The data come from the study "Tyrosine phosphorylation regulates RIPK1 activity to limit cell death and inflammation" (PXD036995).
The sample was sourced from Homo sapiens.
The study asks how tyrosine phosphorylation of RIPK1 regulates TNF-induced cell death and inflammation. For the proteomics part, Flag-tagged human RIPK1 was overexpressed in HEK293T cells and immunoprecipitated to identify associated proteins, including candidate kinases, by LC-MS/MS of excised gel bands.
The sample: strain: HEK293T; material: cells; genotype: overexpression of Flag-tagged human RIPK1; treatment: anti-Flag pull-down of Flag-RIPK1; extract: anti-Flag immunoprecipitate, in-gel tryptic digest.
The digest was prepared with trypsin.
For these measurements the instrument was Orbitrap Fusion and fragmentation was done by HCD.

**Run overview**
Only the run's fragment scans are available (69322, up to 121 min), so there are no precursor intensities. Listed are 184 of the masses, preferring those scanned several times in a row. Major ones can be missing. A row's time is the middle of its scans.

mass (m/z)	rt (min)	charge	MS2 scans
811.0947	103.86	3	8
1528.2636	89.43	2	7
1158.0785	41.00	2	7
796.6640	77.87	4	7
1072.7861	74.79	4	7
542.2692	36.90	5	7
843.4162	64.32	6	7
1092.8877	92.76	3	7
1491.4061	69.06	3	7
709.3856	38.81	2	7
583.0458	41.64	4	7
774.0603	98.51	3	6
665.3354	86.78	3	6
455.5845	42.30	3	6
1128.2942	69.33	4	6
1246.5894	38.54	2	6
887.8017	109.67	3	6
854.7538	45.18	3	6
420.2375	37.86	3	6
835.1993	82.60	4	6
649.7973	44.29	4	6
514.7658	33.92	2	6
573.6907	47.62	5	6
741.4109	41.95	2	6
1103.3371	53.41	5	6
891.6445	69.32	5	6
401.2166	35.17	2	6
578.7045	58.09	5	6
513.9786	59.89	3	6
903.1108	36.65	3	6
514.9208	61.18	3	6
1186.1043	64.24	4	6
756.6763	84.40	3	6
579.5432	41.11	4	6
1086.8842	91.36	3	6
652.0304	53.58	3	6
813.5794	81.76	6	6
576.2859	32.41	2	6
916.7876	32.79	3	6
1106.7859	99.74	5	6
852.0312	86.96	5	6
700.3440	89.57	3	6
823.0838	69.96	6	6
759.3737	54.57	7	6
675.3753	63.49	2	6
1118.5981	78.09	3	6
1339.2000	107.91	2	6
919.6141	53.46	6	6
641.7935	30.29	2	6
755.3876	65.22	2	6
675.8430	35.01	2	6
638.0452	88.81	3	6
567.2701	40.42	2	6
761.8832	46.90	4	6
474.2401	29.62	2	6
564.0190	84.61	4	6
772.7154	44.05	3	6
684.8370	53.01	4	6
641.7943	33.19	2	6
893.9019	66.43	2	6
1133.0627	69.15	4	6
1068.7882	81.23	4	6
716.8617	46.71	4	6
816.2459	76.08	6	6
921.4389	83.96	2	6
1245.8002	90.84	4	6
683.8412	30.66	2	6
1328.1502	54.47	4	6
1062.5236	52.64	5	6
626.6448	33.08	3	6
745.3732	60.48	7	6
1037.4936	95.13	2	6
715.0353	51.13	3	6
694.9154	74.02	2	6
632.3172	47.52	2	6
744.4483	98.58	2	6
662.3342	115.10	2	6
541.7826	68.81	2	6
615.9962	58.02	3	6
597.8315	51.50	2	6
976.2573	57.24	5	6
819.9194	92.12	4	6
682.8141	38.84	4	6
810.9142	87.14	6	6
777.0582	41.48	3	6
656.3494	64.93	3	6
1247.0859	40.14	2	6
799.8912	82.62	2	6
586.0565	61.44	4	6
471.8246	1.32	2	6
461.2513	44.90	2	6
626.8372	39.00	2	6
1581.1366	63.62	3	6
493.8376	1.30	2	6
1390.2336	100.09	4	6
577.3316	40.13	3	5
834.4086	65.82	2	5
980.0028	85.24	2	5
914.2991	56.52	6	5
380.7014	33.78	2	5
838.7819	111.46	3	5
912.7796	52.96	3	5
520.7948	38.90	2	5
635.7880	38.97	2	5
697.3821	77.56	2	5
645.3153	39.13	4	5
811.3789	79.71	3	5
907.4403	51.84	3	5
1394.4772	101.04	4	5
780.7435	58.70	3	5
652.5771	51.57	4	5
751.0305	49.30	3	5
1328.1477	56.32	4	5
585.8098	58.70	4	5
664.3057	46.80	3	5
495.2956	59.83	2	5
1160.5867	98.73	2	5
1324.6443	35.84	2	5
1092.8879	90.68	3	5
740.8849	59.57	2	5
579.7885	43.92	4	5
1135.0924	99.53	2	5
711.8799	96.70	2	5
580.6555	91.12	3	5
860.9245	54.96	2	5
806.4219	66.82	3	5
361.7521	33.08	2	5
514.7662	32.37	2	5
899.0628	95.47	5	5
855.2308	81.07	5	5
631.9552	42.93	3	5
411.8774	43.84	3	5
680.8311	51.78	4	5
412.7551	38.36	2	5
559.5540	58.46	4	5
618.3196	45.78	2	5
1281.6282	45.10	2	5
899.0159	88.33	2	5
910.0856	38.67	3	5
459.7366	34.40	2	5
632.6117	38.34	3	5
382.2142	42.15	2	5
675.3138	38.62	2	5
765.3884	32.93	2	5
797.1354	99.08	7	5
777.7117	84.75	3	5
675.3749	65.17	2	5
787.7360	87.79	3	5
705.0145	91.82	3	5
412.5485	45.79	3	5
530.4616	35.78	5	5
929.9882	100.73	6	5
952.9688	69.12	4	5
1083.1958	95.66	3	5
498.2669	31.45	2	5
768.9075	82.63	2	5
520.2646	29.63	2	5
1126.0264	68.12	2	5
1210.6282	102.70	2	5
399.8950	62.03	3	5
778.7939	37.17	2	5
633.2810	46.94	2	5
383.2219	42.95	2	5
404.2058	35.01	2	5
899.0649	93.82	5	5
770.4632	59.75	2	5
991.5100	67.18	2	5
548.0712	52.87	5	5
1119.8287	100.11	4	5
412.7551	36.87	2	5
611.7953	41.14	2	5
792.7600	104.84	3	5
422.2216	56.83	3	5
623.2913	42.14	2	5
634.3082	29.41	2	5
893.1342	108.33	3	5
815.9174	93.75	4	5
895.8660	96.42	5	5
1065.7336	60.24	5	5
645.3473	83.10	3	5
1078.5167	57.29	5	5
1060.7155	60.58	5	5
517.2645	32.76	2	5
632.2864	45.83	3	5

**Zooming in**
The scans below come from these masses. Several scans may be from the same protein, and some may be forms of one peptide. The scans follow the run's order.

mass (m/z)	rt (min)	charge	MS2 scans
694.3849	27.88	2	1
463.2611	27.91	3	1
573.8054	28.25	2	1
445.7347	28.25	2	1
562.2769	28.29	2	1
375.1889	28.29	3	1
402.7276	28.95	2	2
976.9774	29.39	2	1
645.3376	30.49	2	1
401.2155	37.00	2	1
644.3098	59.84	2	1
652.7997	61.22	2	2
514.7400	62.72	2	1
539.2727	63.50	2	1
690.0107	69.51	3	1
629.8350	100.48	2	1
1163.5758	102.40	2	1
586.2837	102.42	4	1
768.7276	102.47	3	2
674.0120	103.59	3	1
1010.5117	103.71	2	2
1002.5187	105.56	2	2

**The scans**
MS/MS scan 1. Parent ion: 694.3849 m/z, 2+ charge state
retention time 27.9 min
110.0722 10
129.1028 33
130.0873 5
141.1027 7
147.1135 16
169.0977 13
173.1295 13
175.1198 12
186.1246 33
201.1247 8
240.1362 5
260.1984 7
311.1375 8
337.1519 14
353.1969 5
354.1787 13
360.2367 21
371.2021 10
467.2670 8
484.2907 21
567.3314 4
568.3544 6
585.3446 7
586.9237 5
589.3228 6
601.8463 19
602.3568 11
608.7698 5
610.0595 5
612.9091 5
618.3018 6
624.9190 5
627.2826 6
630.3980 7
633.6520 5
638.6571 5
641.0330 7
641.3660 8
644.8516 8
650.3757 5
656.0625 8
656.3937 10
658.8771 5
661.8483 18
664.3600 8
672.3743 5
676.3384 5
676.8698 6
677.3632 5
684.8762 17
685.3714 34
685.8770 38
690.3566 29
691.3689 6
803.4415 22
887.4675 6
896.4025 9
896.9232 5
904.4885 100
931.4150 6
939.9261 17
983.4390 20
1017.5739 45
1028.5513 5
Ions assigned:
  175.12 y1
  186.12 internal-KG
  353.20 b3-H2O
  354.18 b3-NH3
  360.24 y3
  371.20 b3
  467.27 b4-NH3
  484.29 b4
  567.33 b5-H2O
  585.34 b5
  601.85 y10^2
  658.88 y11^2
  685.88 parent-NH3^2
  690.36 y6
  803.44 y7
  887.47 y8-NH3
  904.49 y8
  1017.57 y9
  1028.55 b9
Hits:
1. ANK[+57.0215]ITITNDKGR, probability 0.90

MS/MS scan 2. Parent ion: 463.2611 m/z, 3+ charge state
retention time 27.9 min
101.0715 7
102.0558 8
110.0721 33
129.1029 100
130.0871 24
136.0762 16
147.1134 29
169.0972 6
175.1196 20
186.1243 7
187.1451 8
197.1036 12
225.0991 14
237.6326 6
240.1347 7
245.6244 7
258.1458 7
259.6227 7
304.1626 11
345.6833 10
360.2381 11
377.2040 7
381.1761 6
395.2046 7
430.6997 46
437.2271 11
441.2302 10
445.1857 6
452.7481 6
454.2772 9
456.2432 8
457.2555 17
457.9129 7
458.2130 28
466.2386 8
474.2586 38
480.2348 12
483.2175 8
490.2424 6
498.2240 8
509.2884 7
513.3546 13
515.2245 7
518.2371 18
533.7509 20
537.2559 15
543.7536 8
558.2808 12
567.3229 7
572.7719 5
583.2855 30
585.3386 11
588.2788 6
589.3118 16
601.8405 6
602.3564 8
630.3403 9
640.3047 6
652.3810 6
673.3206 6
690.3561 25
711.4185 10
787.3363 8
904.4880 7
Same neutral mass as scan 1, at another charge and at about the same time. The peaks in common include that scan's b5, y1, y3, y6, y8 and y10^2.
Ions assigned:
  175.12 y1
  345.68 y6^2
  360.24 y3
  452.75 y8^2
  457.26 b8^2
  509.29 y9^2
  567.32 b5-H2O
  585.34 b5
  589.31 y5
  601.84 y10^2
  673.32 y6-NH3
  690.36 y6
  904.49 y8
Hits:
1. ANK[+57.0215]ITITNDKGR, probability 0.75
2. [+57.0215]-ANKITITNDKGR, probability 0.15
The peaks do not settle the modification site.

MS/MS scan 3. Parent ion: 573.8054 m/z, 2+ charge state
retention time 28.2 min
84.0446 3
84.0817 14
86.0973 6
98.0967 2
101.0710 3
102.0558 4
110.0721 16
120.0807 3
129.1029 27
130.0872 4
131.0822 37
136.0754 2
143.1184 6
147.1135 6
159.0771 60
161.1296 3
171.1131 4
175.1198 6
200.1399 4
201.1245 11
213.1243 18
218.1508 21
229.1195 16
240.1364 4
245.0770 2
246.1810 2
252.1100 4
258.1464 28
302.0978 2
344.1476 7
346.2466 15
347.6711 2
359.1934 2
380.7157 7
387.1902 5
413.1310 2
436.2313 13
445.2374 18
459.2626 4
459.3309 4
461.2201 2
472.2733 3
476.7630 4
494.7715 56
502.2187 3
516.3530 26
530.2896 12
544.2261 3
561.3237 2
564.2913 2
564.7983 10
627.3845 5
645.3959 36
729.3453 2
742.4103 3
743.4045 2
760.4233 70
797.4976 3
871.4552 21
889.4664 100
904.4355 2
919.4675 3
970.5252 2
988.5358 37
Ions assigned: none made
Hits: unknown

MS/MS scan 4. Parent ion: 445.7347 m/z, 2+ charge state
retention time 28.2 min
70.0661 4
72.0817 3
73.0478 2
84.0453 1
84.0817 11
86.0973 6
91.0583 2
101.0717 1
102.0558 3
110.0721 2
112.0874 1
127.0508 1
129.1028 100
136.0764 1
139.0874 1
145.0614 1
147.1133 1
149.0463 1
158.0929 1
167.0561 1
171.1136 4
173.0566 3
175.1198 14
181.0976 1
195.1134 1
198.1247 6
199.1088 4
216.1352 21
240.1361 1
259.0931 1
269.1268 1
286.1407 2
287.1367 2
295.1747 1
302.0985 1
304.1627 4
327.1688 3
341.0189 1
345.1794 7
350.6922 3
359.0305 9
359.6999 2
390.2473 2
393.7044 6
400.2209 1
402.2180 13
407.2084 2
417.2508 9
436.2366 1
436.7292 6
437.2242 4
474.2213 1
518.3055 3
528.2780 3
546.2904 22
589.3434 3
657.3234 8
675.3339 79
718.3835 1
Ions assigned:
  84.05 imm E-H2O
  84.08 imm K-NH3
  86.10 imm L/I
  102.06 imm E
  112.09 imm R-NH3
  158.09 y1-NH3
  175.12 y1
  198.12 b2-H2O
  199.11 b2-NH3
  216.14 b2
  259.09 internal-EE
  287.14 y2-NH3
  304.16 y2
  327.17 b3-H2O
  345.18 b3
  393.70 y6-NH3^2
  400.22 y3-NH3
  402.22 y6^2
  417.25 y3
  436.73 parent-H2O^2
  437.22 parent-NH3^2
  474.22 b4
  528.28 y4-H2O
  546.29 y4
  657.32 y5-H2O
  675.33 y5
Hits:
1. SKEEIER, probability 0.99

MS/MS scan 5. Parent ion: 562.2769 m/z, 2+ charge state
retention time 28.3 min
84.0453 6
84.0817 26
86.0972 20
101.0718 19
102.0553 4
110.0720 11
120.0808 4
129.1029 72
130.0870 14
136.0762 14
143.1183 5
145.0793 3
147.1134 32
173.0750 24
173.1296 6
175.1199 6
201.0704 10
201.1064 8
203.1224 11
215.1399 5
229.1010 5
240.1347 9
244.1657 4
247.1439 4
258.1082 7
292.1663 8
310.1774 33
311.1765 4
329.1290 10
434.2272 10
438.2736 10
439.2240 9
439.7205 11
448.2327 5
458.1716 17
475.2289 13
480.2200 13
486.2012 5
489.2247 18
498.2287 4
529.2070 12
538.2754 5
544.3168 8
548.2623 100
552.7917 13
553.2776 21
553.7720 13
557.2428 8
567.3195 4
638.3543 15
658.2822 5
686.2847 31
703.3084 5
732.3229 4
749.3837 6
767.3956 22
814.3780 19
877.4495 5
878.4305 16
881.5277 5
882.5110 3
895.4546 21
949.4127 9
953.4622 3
Ions assigned: none made
Hits: not identified

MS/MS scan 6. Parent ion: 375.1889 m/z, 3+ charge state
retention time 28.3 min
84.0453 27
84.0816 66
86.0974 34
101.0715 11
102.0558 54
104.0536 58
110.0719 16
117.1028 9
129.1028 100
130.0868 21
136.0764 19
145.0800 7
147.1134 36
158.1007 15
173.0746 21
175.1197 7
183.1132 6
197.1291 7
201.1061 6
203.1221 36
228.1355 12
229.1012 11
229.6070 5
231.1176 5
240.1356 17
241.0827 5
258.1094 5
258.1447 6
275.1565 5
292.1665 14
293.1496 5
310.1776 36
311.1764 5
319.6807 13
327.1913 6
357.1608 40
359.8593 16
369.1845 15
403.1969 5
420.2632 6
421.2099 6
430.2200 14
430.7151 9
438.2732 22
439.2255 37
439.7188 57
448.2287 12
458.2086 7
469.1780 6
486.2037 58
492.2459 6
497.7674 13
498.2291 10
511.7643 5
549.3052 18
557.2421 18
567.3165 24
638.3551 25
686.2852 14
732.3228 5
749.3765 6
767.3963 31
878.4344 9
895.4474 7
Ions assigned: none made
Hits: none found

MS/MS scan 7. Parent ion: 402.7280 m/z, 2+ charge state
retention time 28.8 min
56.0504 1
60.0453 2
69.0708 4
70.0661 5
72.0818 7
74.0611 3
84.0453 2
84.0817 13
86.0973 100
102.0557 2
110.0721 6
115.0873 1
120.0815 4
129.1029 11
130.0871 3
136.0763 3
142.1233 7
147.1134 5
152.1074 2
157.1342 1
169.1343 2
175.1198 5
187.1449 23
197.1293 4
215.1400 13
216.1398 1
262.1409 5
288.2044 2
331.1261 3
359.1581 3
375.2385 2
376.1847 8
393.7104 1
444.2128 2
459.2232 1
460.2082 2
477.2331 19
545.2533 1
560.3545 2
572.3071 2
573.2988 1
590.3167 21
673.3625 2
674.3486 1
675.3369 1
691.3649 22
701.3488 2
Ions assigned:
  74.06 imm T
  84.08 imm K-NH3
  86.10 imm L/I
  129.10 y1-H2O
  130.09 y1-NH3
  147.11 y1
  187.14 a2
  197.13 b2-H2O
  215.14 b2
  262.14 y2
  331.13 internal-TND
  359.16 y3-NH3
  376.18 y3
  444.21 internal-ITND
  459.22 y4-H2O
  460.21 y4-NH3
  477.23 y4
  572.31 y5-H2O
  590.32 y5
  691.36 y6
Hits:
1. ITITNDK, probability 0.50
2. ITLTNDK, probability 0.50
These differ only by I and L, which have the same mass.

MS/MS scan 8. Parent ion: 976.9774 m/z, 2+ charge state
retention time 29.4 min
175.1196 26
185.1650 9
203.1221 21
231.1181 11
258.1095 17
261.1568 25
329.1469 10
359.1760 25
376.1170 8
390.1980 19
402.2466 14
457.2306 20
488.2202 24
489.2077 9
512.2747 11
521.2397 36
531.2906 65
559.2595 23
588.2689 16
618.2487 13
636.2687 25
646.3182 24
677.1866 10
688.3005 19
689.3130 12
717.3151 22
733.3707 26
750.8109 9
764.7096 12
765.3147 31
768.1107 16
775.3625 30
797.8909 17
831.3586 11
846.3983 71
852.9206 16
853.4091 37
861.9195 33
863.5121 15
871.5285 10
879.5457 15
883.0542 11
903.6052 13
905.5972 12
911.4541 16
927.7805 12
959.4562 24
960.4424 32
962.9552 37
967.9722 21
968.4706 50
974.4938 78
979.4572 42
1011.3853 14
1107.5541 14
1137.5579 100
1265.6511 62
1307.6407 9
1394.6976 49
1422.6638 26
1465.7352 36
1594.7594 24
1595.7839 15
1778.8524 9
Ions assigned:
  175.12 y1
  203.12 a2
  231.12 b2
  258.11 internal-QE
  329.15 internal-QEA
  359.18 b3
  402.25 y3
  488.22 b4
  531.29 y4
  559.26 b5
  646.32 y5
  688.30 b6
  733.37 y12^2
  775.36 y6
  797.89 y13^2
  846.40 y7
  852.92 y14-H2O^2
  853.41 y14-NH3^2
  861.92 y14^2
  911.45 y15^2
  967.97 parent-H2O^2
  968.47 parent-NH3^2
  974.49 y8
  979.46 b8
  1107.55 b9
  1137.56 y9
  1265.65 y10
  1307.64 b11
  1394.70 y11
  1422.66 b12
  1465.74 y12
Hits:
1. MVQEAEKYKAEDEVQR, probability 0.99

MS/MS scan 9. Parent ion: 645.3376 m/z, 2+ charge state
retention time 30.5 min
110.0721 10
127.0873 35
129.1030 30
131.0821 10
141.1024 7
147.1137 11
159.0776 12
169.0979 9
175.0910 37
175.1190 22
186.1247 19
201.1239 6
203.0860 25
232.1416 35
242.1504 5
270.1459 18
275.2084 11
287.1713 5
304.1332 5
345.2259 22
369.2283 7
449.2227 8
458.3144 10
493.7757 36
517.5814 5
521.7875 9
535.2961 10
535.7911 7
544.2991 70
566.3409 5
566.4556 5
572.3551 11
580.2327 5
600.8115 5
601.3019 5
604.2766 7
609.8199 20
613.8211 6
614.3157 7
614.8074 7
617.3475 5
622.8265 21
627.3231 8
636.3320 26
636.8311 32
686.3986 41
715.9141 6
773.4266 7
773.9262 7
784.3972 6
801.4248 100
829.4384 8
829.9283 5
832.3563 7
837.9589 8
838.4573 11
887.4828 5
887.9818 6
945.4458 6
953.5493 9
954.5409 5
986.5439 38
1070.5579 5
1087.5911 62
Ions assigned:
  175.09 a2
  175.12 y1
  203.09 b2
  232.14 y2
  287.17 internal-TK[+57.0215]
  304.13 b3
  345.23 y3
  458.31 y4
  493.78 y8^2
  535.30 y9-H2O^2
  535.79 y9-NH3^2
  544.30 y9^2
  572.36 y5
  600.81 y10-H2O^2
  601.30 y10-NH3^2
  604.28 b5
  609.82 y10^2
  636.33 parent-H2O^2
  636.83 parent-NH3^2
  686.40 y6
  784.40 y7-NH3
  801.42 y7
  945.45 b8
  986.54 y8
  1070.56 y9-NH3
  1087.59 y9
Hits:
1. AMTK[+57.0215]DNNLLGR, probability 0.90

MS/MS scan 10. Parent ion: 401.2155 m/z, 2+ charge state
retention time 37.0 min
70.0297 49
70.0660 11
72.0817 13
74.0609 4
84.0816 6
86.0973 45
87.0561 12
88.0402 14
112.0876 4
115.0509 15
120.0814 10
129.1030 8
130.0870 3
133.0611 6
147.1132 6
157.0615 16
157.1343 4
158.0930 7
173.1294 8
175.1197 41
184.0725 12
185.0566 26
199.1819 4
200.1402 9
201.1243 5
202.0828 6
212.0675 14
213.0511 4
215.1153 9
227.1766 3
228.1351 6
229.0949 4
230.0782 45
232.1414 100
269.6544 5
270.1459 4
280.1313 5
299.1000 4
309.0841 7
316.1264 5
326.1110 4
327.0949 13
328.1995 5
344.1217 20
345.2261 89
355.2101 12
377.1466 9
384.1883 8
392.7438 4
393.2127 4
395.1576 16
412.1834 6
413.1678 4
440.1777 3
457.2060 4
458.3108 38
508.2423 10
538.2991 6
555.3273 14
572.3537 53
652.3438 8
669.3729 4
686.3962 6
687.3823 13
Compared with scan 9, the neutral mass is about 488.24 Da lighter. Recurring here: that scan's y1, y2, y3, y4, y5 and y6. Moved by the same mass: scan 9's b8 to 457.21 (b4 here).
Ions assigned:
  86.10 imm L/I
  87.06 imm N
  88.04 a1
  112.09 imm R-NH3
  158.09 y1-NH3
  175.12 y1
  199.18 internal-LL-CO
  200.14 internal-NL-CO
  202.08 a2
  212.07 b2-H2O
  213.05 b2-NH3
  215.12 y2-NH3
  227.18 internal-LL
  228.14 internal-NL
  229.09 internal-NN
  230.08 b2
  232.14 y2
  316.13 a3
  326.11 b3-H2O
  327.09 b3-NH3
  328.20 y3-NH3
  344.12 b3
  345.23 y3
  440.18 b4-NH3
  457.21 b4
  458.31 y4
  555.33 y5-NH3
  572.35 y5
  669.37 y6-NH3
  686.40 y6
Hits:
1. DNNLLGR, probability 0.99

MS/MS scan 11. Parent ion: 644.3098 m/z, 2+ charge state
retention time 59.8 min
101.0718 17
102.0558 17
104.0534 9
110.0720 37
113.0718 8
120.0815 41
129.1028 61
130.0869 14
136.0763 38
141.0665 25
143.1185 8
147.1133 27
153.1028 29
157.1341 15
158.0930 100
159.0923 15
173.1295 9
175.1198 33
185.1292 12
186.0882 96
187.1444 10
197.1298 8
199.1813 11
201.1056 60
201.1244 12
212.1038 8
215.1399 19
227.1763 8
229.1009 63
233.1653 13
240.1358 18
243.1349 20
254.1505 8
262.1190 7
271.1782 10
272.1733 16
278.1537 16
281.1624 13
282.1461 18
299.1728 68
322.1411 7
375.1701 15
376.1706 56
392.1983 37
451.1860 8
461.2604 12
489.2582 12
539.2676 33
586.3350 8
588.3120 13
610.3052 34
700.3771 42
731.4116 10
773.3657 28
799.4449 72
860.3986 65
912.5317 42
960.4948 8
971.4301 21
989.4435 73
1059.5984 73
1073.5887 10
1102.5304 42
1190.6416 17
Ions assigned:
  102.06 imm E
  104.05 imm M
  120.08 imm F
  129.10 y1-H2O
  130.09 y1-NH3
  136.08 imm Y
  147.11 y1
  157.13 internal-AL-CO
  158.09 a2
  185.13 internal-AL
  186.09 b2
  215.14 internal-LE-CO
  243.13 internal-LE
  262.12 internal-FN
  271.18 a3
  278.15 y2
  281.16 b3-H2O
  282.15 b3-NH3
  299.17 b3
  322.14 internal-SYA
  375.17 y3-NH3
  392.20 y3
  451.19 internal-ESYA
  539.27 y4
  610.31 y5
  773.37 y6
  860.40 y7
  971.43 y8-H2O
  989.44 y8
  1102.53 y9
Hits:
1. NALESYAFNMK, probability 0.99
Probably co-isolated: PMFIVNTNVPR (2+, m/z 644.35): y1 175.12, b2 229.10, y2 272.17, b3 376.17, b4 489.26, y5 586.34, y6 700.38, y7 799.44, y8 912.53, y9 1059.60, y10 1190.64

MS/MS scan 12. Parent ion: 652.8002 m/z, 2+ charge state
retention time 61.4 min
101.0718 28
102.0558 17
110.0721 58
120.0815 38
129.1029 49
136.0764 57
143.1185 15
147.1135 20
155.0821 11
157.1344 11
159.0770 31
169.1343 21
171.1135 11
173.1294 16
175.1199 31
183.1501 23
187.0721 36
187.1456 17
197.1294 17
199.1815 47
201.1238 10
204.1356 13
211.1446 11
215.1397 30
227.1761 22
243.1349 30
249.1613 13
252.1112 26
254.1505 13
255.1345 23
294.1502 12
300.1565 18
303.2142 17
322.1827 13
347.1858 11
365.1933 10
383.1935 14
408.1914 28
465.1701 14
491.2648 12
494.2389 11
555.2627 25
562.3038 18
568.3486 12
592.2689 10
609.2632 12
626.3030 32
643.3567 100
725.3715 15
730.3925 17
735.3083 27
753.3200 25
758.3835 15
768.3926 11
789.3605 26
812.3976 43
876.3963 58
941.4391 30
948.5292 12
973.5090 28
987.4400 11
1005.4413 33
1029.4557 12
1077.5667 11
Ions assigned:
  102.06 imm E
  120.08 imm F
  129.10 y1-H2O
  136.08 imm Y
  147.11 y1
  159.08 a2
  187.07 b2
  294.15 y2
  300.16 b3
  408.19 y3
  491.26 y4-CH4SO
  555.26 y4
  562.30 y5-CH4SO
  626.30 y5
  789.36 y6
  812.40 y7-CH4SO
  876.40 y7
  941.44 y8-CH4SO
  1005.44 y8
Hits:
1. N[+0.9840]ALESYAFNM[+15.9949]K, probability 0.98

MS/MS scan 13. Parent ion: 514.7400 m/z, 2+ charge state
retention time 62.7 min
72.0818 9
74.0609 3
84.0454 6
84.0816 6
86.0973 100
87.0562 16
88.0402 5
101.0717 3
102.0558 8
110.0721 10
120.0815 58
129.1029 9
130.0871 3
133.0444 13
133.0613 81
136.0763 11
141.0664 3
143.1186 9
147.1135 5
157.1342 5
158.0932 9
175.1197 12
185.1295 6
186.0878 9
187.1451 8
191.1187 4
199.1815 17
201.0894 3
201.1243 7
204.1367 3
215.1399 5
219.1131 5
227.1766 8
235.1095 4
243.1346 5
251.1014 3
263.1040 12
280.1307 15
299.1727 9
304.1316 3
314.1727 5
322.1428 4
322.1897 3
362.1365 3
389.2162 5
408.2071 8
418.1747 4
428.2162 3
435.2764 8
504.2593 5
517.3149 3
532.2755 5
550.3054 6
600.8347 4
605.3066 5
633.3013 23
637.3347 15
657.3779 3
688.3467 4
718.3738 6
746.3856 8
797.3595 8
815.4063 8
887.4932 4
Relative to scan 11, the neutral mass is about 259.14 Da lighter. The peaks in common include scan 11's b2 and b3. Shifted by that mass: that scan's y3 to 133.06 (y1 here), y4 to 280.13 (y2 here).
Ions assigned:
  84.05 imm E-H2O
  86.10 imm L/I
  87.06 a1
  102.06 imm E
  120.08 imm F
  133.06 y1
  136.08 imm Y
  157.13 internal-AL-CO
  158.09 a2
  185.13 internal-AL
  186.09 b2
  191.12 internal-AF-CO
  215.14 internal-LE-CO
  219.11 internal-AF
  235.11 internal-YA
  243.13 internal-LE
  251.10 internal-SY
  263.10 y2-NH3
  280.13 y2
  299.17 b3
  304.13 internal-SYA-H2O
  314.17 internal-ALE
  322.14 internal-SYA
  428.22 b4
Hits:
1. NALESYAFN, probability 0.95

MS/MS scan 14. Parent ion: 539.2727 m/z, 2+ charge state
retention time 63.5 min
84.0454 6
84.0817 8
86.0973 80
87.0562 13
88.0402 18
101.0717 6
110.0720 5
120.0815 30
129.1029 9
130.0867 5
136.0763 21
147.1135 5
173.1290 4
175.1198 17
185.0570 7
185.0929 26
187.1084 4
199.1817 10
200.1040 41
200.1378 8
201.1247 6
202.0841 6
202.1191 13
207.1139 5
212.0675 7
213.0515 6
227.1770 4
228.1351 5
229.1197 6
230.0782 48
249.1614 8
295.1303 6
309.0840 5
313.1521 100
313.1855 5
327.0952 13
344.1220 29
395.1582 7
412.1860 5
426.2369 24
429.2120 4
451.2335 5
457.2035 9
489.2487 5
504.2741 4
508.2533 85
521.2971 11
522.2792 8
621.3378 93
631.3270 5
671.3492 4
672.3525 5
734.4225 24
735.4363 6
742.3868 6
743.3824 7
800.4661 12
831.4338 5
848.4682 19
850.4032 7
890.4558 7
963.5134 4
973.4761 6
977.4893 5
Against scan 10, this peptide measures about 276.11 Da heavier. Recurring here: that scan's b2, b3 and b4. Shifted by that mass: scan 10's y1 to 451.23 (y3 here), y2 to 508.25 (y4 here), y3 to 621.34 (y5 here), y4 to 734.42 (y6 here), y5 to 848.47 (y7 here).
Ions assigned:
  84.05 imm E-H2O
  86.10 imm L/I
  87.06 imm N
  88.04 a1
  120.08 imm F
  199.18 internal-LL-CO
  202.08 a2
  212.07 b2-H2O
  213.05 b2-NH3
  227.18 internal-LL
  228.14 internal-NL
  230.08 b2
  295.13 y2
  327.10 b3-NH3
  344.12 b3
  429.21 a4
  451.23 y3
  457.20 b4
  508.25 y4
  621.34 y5
  734.42 y6
  831.43 y7-NH3
  848.47 y7
Hits:
1. DNNLLGRFE, probability 0.99

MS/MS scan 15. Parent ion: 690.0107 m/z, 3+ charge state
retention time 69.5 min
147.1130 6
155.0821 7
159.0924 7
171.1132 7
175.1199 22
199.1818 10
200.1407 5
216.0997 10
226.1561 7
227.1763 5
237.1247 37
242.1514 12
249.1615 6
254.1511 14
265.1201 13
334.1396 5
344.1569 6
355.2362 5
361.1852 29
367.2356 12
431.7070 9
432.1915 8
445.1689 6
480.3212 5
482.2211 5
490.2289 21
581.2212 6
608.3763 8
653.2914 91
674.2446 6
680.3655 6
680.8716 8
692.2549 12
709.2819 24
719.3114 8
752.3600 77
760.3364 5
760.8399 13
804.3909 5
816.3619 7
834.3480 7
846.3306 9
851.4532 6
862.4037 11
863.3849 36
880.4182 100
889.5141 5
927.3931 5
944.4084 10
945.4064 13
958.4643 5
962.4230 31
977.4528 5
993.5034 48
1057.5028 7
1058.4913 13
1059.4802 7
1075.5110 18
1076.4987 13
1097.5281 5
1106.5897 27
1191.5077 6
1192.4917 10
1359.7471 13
Ions assigned:
  155.08 internal-PG
  175.12 y1
  199.18 internal-LI-CO
  227.18 internal-LI
  237.12 a2
  242.15 internal-IQ
  254.15 internal-PGV
  265.12 b2
  334.14 b3-H2O
  344.16 y3-NH3
  355.24 internal-LIQ
  361.19 y3
  367.24 internal-PGVL
  431.71 y7-H2O^2
  445.17 internal-SDNQ
  480.32 internal-PGVLI
  490.23 y4
  581.22 b5
  608.38 internal-PGVLIQ
  653.29 y5
  680.37 y12^2
  680.87 y12^2 13C
  692.25 b6-NH3
  709.28 b6
  752.36 y6
  846.33 b8-NH3
  862.40 y7-H2O
  863.38 y7-NH3
  880.42 y7
  944.41 b9-H2O
  945.41 b9-NH3
  962.42 b9
  993.50 y8
  1057.50 b10-H2O
  1058.49 b10-NH3
  1075.51 b10
  1106.59 y9
Hits:
1. TYSDNQPGVLIQVYEGER, probability 0.99

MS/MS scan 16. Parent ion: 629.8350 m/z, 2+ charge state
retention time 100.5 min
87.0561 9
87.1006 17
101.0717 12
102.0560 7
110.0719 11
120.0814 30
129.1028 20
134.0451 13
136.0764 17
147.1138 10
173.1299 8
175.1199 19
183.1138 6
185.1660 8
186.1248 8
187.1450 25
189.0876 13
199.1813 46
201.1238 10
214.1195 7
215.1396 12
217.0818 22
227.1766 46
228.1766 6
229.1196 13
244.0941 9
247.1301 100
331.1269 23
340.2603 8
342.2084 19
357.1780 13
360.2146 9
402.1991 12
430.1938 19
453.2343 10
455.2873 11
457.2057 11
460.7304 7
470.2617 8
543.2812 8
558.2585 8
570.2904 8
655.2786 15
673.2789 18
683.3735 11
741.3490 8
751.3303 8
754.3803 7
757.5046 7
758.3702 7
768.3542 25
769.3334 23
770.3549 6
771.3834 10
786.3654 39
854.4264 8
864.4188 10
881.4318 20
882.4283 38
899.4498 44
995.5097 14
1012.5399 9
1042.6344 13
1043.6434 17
Ions assigned:
  87.06 imm N
  101.07 imm Q
  102.06 imm E
  134.05 y1
  186.12 internal-NV-CO
  189.09 a2
  199.18 internal-LL-CO
  214.12 internal-NV
  217.08 b2
  227.18 internal-LL
  229.12 y2-H2O
  244.09 internal-EN
  247.13 y2
  331.13 b3
  340.26 internal-LLL
  342.21 y3-H2O
  357.18 internal-QDL
  360.21 y3
  402.20 a4
  430.19 b4
  455.29 y4-H2O
  457.21 internal-NVQD
  470.26 internal-QDLL
  558.26 b5
  655.28 b6-H2O
  673.28 b6
  758.37 a7
  768.35 b7-H2O
  769.33 b7-NH3
  786.37 b7
  881.43 b8-H2O
  882.43 b8-NH3
  899.45 b8
  995.51 b9-NH3
  1012.54 b9
Hits:
1. SENVQDLLLLD, probability 0.99

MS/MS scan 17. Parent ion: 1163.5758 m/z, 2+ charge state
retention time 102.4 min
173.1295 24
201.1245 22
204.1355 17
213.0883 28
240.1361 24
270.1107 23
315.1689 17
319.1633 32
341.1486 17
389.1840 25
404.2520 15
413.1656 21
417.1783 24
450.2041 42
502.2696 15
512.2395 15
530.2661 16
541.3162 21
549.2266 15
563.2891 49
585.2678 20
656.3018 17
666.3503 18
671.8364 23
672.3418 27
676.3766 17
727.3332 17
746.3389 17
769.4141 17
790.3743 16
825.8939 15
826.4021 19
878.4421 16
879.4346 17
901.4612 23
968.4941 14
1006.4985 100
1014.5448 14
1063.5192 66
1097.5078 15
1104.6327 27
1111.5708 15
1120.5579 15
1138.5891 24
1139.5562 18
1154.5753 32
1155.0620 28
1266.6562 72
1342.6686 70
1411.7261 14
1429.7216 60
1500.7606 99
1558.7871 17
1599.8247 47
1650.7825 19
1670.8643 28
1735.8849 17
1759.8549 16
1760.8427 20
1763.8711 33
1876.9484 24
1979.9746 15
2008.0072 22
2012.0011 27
Ions assigned: none made
Hits: unidentified

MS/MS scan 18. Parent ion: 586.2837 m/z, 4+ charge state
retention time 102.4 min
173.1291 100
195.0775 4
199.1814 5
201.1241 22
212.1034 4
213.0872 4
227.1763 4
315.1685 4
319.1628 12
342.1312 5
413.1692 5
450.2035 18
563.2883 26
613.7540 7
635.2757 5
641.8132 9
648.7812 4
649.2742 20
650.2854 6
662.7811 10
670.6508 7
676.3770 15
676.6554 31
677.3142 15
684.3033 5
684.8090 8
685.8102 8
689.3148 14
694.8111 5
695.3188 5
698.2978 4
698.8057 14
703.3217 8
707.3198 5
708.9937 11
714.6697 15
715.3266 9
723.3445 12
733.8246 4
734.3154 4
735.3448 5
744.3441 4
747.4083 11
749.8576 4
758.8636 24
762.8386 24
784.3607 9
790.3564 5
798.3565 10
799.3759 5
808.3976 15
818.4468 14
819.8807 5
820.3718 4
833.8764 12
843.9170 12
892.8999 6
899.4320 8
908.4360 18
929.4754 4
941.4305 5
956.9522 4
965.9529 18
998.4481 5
Ions assigned: none made
Hits: not identified

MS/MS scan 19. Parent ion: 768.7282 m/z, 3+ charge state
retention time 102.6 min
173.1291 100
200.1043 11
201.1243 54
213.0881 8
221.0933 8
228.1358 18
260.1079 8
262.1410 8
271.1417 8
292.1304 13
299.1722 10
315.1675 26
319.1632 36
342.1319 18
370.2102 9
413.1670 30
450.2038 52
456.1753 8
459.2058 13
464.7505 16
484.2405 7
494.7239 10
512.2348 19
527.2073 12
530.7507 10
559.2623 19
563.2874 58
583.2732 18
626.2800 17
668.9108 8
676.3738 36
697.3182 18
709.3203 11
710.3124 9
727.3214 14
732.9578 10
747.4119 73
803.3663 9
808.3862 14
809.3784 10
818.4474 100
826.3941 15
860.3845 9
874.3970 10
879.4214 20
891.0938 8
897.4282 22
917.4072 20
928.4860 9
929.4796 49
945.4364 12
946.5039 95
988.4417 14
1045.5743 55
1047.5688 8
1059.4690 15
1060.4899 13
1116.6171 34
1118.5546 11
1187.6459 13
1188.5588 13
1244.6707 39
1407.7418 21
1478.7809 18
Ions assigned:
  173.13 a2
  200.10 internal-QA
  201.12 b2
  213.09 internal-PD
  221.09 internal-YG
  228.14 internal-IN
  262.14 y2
  271.14 internal-QAA
  292.13 internal-AYG
  299.17 internal-AVQ
  315.17 b3
  319.16 y3
  342.13 internal-PDE
  370.21 internal-AAVQ
  413.17 internal-PDEA
  450.20 y4
  456.18 internal-NPDE
  464.75 y9-H2O^2
  512.23 internal-PDEAV
  563.29 y5
  583.27 internal-PDEAVA
  676.37 y6
  709.32 b7-H2O
  710.31 b7-NH3
  727.32 b7
  747.41 y7
  808.39 b8-H2O
  809.38 b8-NH3
  818.45 y8
  826.39 b8
  879.42 b9-H2O
  897.43 b9
  928.49 y9-H2O
  929.48 y9-NH3
  946.50 y9
  1045.57 y10
  1060.49 b10
  1116.62 y11
  1187.65 y12
  1188.56 b12
  1244.67 y13
  1407.74 y14
  1478.78 y15
Hits:
1. SINPDEAVAYGAAVQAAILMGDK, probability 0.99

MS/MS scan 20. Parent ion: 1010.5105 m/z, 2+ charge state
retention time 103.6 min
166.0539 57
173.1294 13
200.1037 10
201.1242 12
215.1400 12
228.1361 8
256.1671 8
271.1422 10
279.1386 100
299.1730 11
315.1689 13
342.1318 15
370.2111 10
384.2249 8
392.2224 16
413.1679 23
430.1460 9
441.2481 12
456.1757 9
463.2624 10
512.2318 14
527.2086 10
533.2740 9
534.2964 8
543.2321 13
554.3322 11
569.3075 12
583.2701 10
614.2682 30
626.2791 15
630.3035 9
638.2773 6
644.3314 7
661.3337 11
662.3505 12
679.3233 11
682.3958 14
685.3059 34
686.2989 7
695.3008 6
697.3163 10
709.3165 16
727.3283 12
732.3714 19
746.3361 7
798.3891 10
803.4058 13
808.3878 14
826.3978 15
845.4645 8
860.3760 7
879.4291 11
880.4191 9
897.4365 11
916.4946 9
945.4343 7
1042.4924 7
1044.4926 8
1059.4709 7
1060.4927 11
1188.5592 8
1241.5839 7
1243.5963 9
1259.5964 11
Against scan 19, the neutral mass is about 284.16 Da lighter. The peaks in common include that scan's b2, b3, b7, b8, b9, b10 and b12. Shifted by that mass: scan 19's y5 to 279.14 (y2 here), y6 to 392.22 (y3 here), y7 to 463.26 (y4 here), y8 to 534.30 (y5 here), y9 to 662.35 (y6 here).
Ions assigned:
  166.05 y1
  173.13 a2
  200.10 internal-QA
  201.12 b2
  215.14 y2-CH4SO
  228.14 internal-IN
  256.17 internal-AAI
  271.14 internal-QAA
  279.14 y2
  299.17 internal-AVQ
  315.17 b3
  342.13 internal-PDE
  370.21 internal-AAVQ
  384.22 internal-QAAI
  392.22 y3
  413.17 internal-PDEA
  456.18 internal-NPDE
  463.26 y4
  534.30 y5
  638.28 b6-H2O
  662.35 y6
  709.32 b7-H2O
  727.33 b7
  808.39 b8-H2O
  826.40 b8
  879.43 b9-H2O
  897.44 b9
  1042.49 b10-H2O
  1060.49 b10
  1188.56 b12
  1241.58 b13-H2O
  1259.60 b13
Hits:
1. SINPDEAVAYGAAVQAAILM[+15.9949], probability 0.99

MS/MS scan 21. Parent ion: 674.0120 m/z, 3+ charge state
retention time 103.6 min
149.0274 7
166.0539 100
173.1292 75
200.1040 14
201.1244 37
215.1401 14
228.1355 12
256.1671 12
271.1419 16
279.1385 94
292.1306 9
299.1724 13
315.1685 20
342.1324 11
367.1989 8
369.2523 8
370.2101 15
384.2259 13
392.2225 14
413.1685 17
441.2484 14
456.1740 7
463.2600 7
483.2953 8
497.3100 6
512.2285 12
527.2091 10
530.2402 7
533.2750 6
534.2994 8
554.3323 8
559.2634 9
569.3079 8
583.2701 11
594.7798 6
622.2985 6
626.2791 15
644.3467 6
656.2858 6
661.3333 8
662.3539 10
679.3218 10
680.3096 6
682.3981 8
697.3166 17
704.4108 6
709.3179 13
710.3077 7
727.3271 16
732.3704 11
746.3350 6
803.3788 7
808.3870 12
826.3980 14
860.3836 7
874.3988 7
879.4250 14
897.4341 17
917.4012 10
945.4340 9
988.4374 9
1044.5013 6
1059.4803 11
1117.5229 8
The same neutral mass as scan 20, in a different charge state and at about the same time. Recurring here: that scan's b8, b9, y1, y2, y3, y4, y5 and y6.
Ions assigned:
  166.05 y1
  173.13 a2
  200.10 internal-QA
  201.12 b2
  215.14 y2-CH4SO
  228.14 internal-IN
  256.17 internal-AAI
  271.14 internal-QAA
  279.14 y2
  292.13 internal-AYG
  299.17 internal-AVQ
  315.17 b3
  342.13 internal-PDE
  369.25 internal-AAIL
  370.21 internal-AAVQ
  384.23 internal-QAAI
  392.22 y3
  413.17 internal-PDEA
  456.17 internal-NPDE
  463.26 y4
  534.30 y5
  656.29 b6
  662.35 y6
  709.32 b7-H2O
  710.31 b7-NH3
  727.33 b7
  808.39 b8-H2O
  826.40 b8
  879.43 b9-H2O
  897.43 b9
  1117.52 b11
Hits:
1. SINPDEAVAYGAAVQAAILM[+15.9949], probability 0.99

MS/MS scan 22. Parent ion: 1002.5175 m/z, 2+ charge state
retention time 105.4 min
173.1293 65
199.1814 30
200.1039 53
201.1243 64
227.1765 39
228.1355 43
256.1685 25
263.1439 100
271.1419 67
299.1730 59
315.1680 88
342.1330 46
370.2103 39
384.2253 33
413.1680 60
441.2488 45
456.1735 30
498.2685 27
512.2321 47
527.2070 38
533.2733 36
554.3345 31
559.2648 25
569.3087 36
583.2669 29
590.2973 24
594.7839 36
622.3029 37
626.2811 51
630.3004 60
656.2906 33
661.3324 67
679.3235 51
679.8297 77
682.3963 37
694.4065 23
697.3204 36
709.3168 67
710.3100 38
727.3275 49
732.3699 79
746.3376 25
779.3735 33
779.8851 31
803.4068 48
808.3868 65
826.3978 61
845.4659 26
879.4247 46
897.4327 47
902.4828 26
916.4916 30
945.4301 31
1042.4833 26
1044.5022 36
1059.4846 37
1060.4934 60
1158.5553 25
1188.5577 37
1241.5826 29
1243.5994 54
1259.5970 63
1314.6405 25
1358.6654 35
Compared with scan 20, this peptide measures about 15.99 Da lighter. Shared peaks include scan 20's b2, b3, b7, b8, b9, b10, b12 and b13.
Ions assigned:
  173.13 a2
  200.10 internal-GAA
  201.12 b2
  256.17 internal-AAI
  263.14 y2
  271.14 internal-QAA
  299.17 internal-AVQ
  315.17 b3
  342.13 internal-PDE
  370.21 internal-AAVQ
  384.23 internal-QAAI
  413.17 internal-PDEA
  456.17 internal-NPDE
  656.29 b6
  709.32 b7-H2O
  727.33 b7
  808.39 b8-H2O
  826.40 b8
  879.42 b9-H2O
  897.43 b9
  1042.48 b10-H2O
  1060.49 b10
  1188.56 b12
  1241.58 b13-H2O
  1259.60 b13
  1358.67 b14
Hits:
1. SINPDEAVAYGAAVQAAILM, probability 0.99

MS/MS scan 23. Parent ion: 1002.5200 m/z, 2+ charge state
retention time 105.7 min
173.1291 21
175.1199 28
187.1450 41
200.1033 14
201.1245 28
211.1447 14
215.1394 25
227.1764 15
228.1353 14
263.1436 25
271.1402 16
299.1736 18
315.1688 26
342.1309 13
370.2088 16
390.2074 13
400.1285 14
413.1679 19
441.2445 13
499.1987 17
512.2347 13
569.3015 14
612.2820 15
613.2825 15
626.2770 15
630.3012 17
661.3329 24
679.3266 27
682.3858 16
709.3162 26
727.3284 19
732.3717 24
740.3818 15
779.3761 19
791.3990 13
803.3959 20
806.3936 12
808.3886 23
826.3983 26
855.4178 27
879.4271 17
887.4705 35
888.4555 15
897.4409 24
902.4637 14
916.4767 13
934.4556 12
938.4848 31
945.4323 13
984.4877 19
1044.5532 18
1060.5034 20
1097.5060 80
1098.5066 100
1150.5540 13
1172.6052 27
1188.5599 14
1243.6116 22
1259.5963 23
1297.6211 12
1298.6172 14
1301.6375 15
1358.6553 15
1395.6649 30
The same precursor as scan 22 and at about the same time. Shared peaks include that scan's b7, b8, b9, b10, b12, b13, b14 and y2.
Ions assigned:
  173.13 a2
  200.10 internal-GAA
  201.12 b2
  263.14 y2
  271.14 internal-QAA
  299.17 internal-AVQ
  315.17 b3
  342.13 internal-PDE
  370.21 internal-AAVQ
  413.17 internal-PDEA
  512.23 internal-PDEAV
  709.32 b7-H2O
  727.33 b7
  808.39 b8-H2O
  826.40 b8
  879.43 b9-H2O
  897.44 b9
  1060.50 b10
  1188.56 b12
  1259.60 b13
  1358.66 b14
Hits:
1. SINPDEAVAYGAAVQAAILM, probability 0.99

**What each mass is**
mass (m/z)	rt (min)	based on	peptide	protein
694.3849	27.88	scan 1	ANK[+57.0215]ITITNDKGR	HSPA1A (or a close relative)
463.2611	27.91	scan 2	ANK[+57.0215]ITITNDKGR (site uncertain)	HSPA1A (or a close relative)
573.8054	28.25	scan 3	not assigned	-
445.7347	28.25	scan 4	SKEEIER	HSPA1A (or a close relative)
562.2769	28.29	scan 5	not assigned	-
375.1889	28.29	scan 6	not assigned	-
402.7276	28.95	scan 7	ITITNDK (I or L uncertain)	HSPA1A (or a close relative)
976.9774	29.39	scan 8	MVQEAEKYKAEDEVQR	HSPA1A
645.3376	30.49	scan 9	AMTK[+57.0215]DNNLLGR	HSPA1A (or a close relative)
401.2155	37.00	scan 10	DNNLLGR	HSPA1A (or a close relative)
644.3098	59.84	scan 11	NALESYAFNMK	HSPA1A (or a close relative)
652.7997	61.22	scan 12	N[+0.9840]ALESYAFNM[+15.9949]K	HSPA1A (or a close relative)
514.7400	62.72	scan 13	NALESYAFN	HSPA1A (or a close relative)
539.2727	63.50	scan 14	DNNLLGRFE	HSPA1A (or a close relative)
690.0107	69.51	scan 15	TYSDNQPGVLIQVYEGER	HSPA1A (or a close relative)
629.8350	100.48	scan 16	SENVQDLLLLD	HSPA1A (or a close relative)
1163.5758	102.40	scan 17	not assigned	-
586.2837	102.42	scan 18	not assigned	-
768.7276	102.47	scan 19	SINPDEAVAYGAAVQAAILMGDK	HSPA1A (or a close relative)
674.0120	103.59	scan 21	SINPDEAVAYGAAVQAAILM[+15.9949]	HSPA1A (or a close relative)
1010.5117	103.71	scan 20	SINPDEAVAYGAAVQAAILM[+15.9949]	HSPA1A (or a close relative)
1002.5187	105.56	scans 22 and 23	SINPDEAVAYGAAVQAAILM	HSPA1A (or a close relative)

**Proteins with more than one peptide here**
- Scans 1, 2, 4, 7, 8, 9, 10, 11, 12, 13, 14, 15, 16, 19, 20, 21, 22 and 23: 13 peptides of Heat shock 70 kDa protein 1A (HSPA1A, P0DMV8). These scans cover residues 362-395, 430-460, 498-509, 511-533 and 540-550 of its 641 residues. 12 of the peptides could also come from a close relative.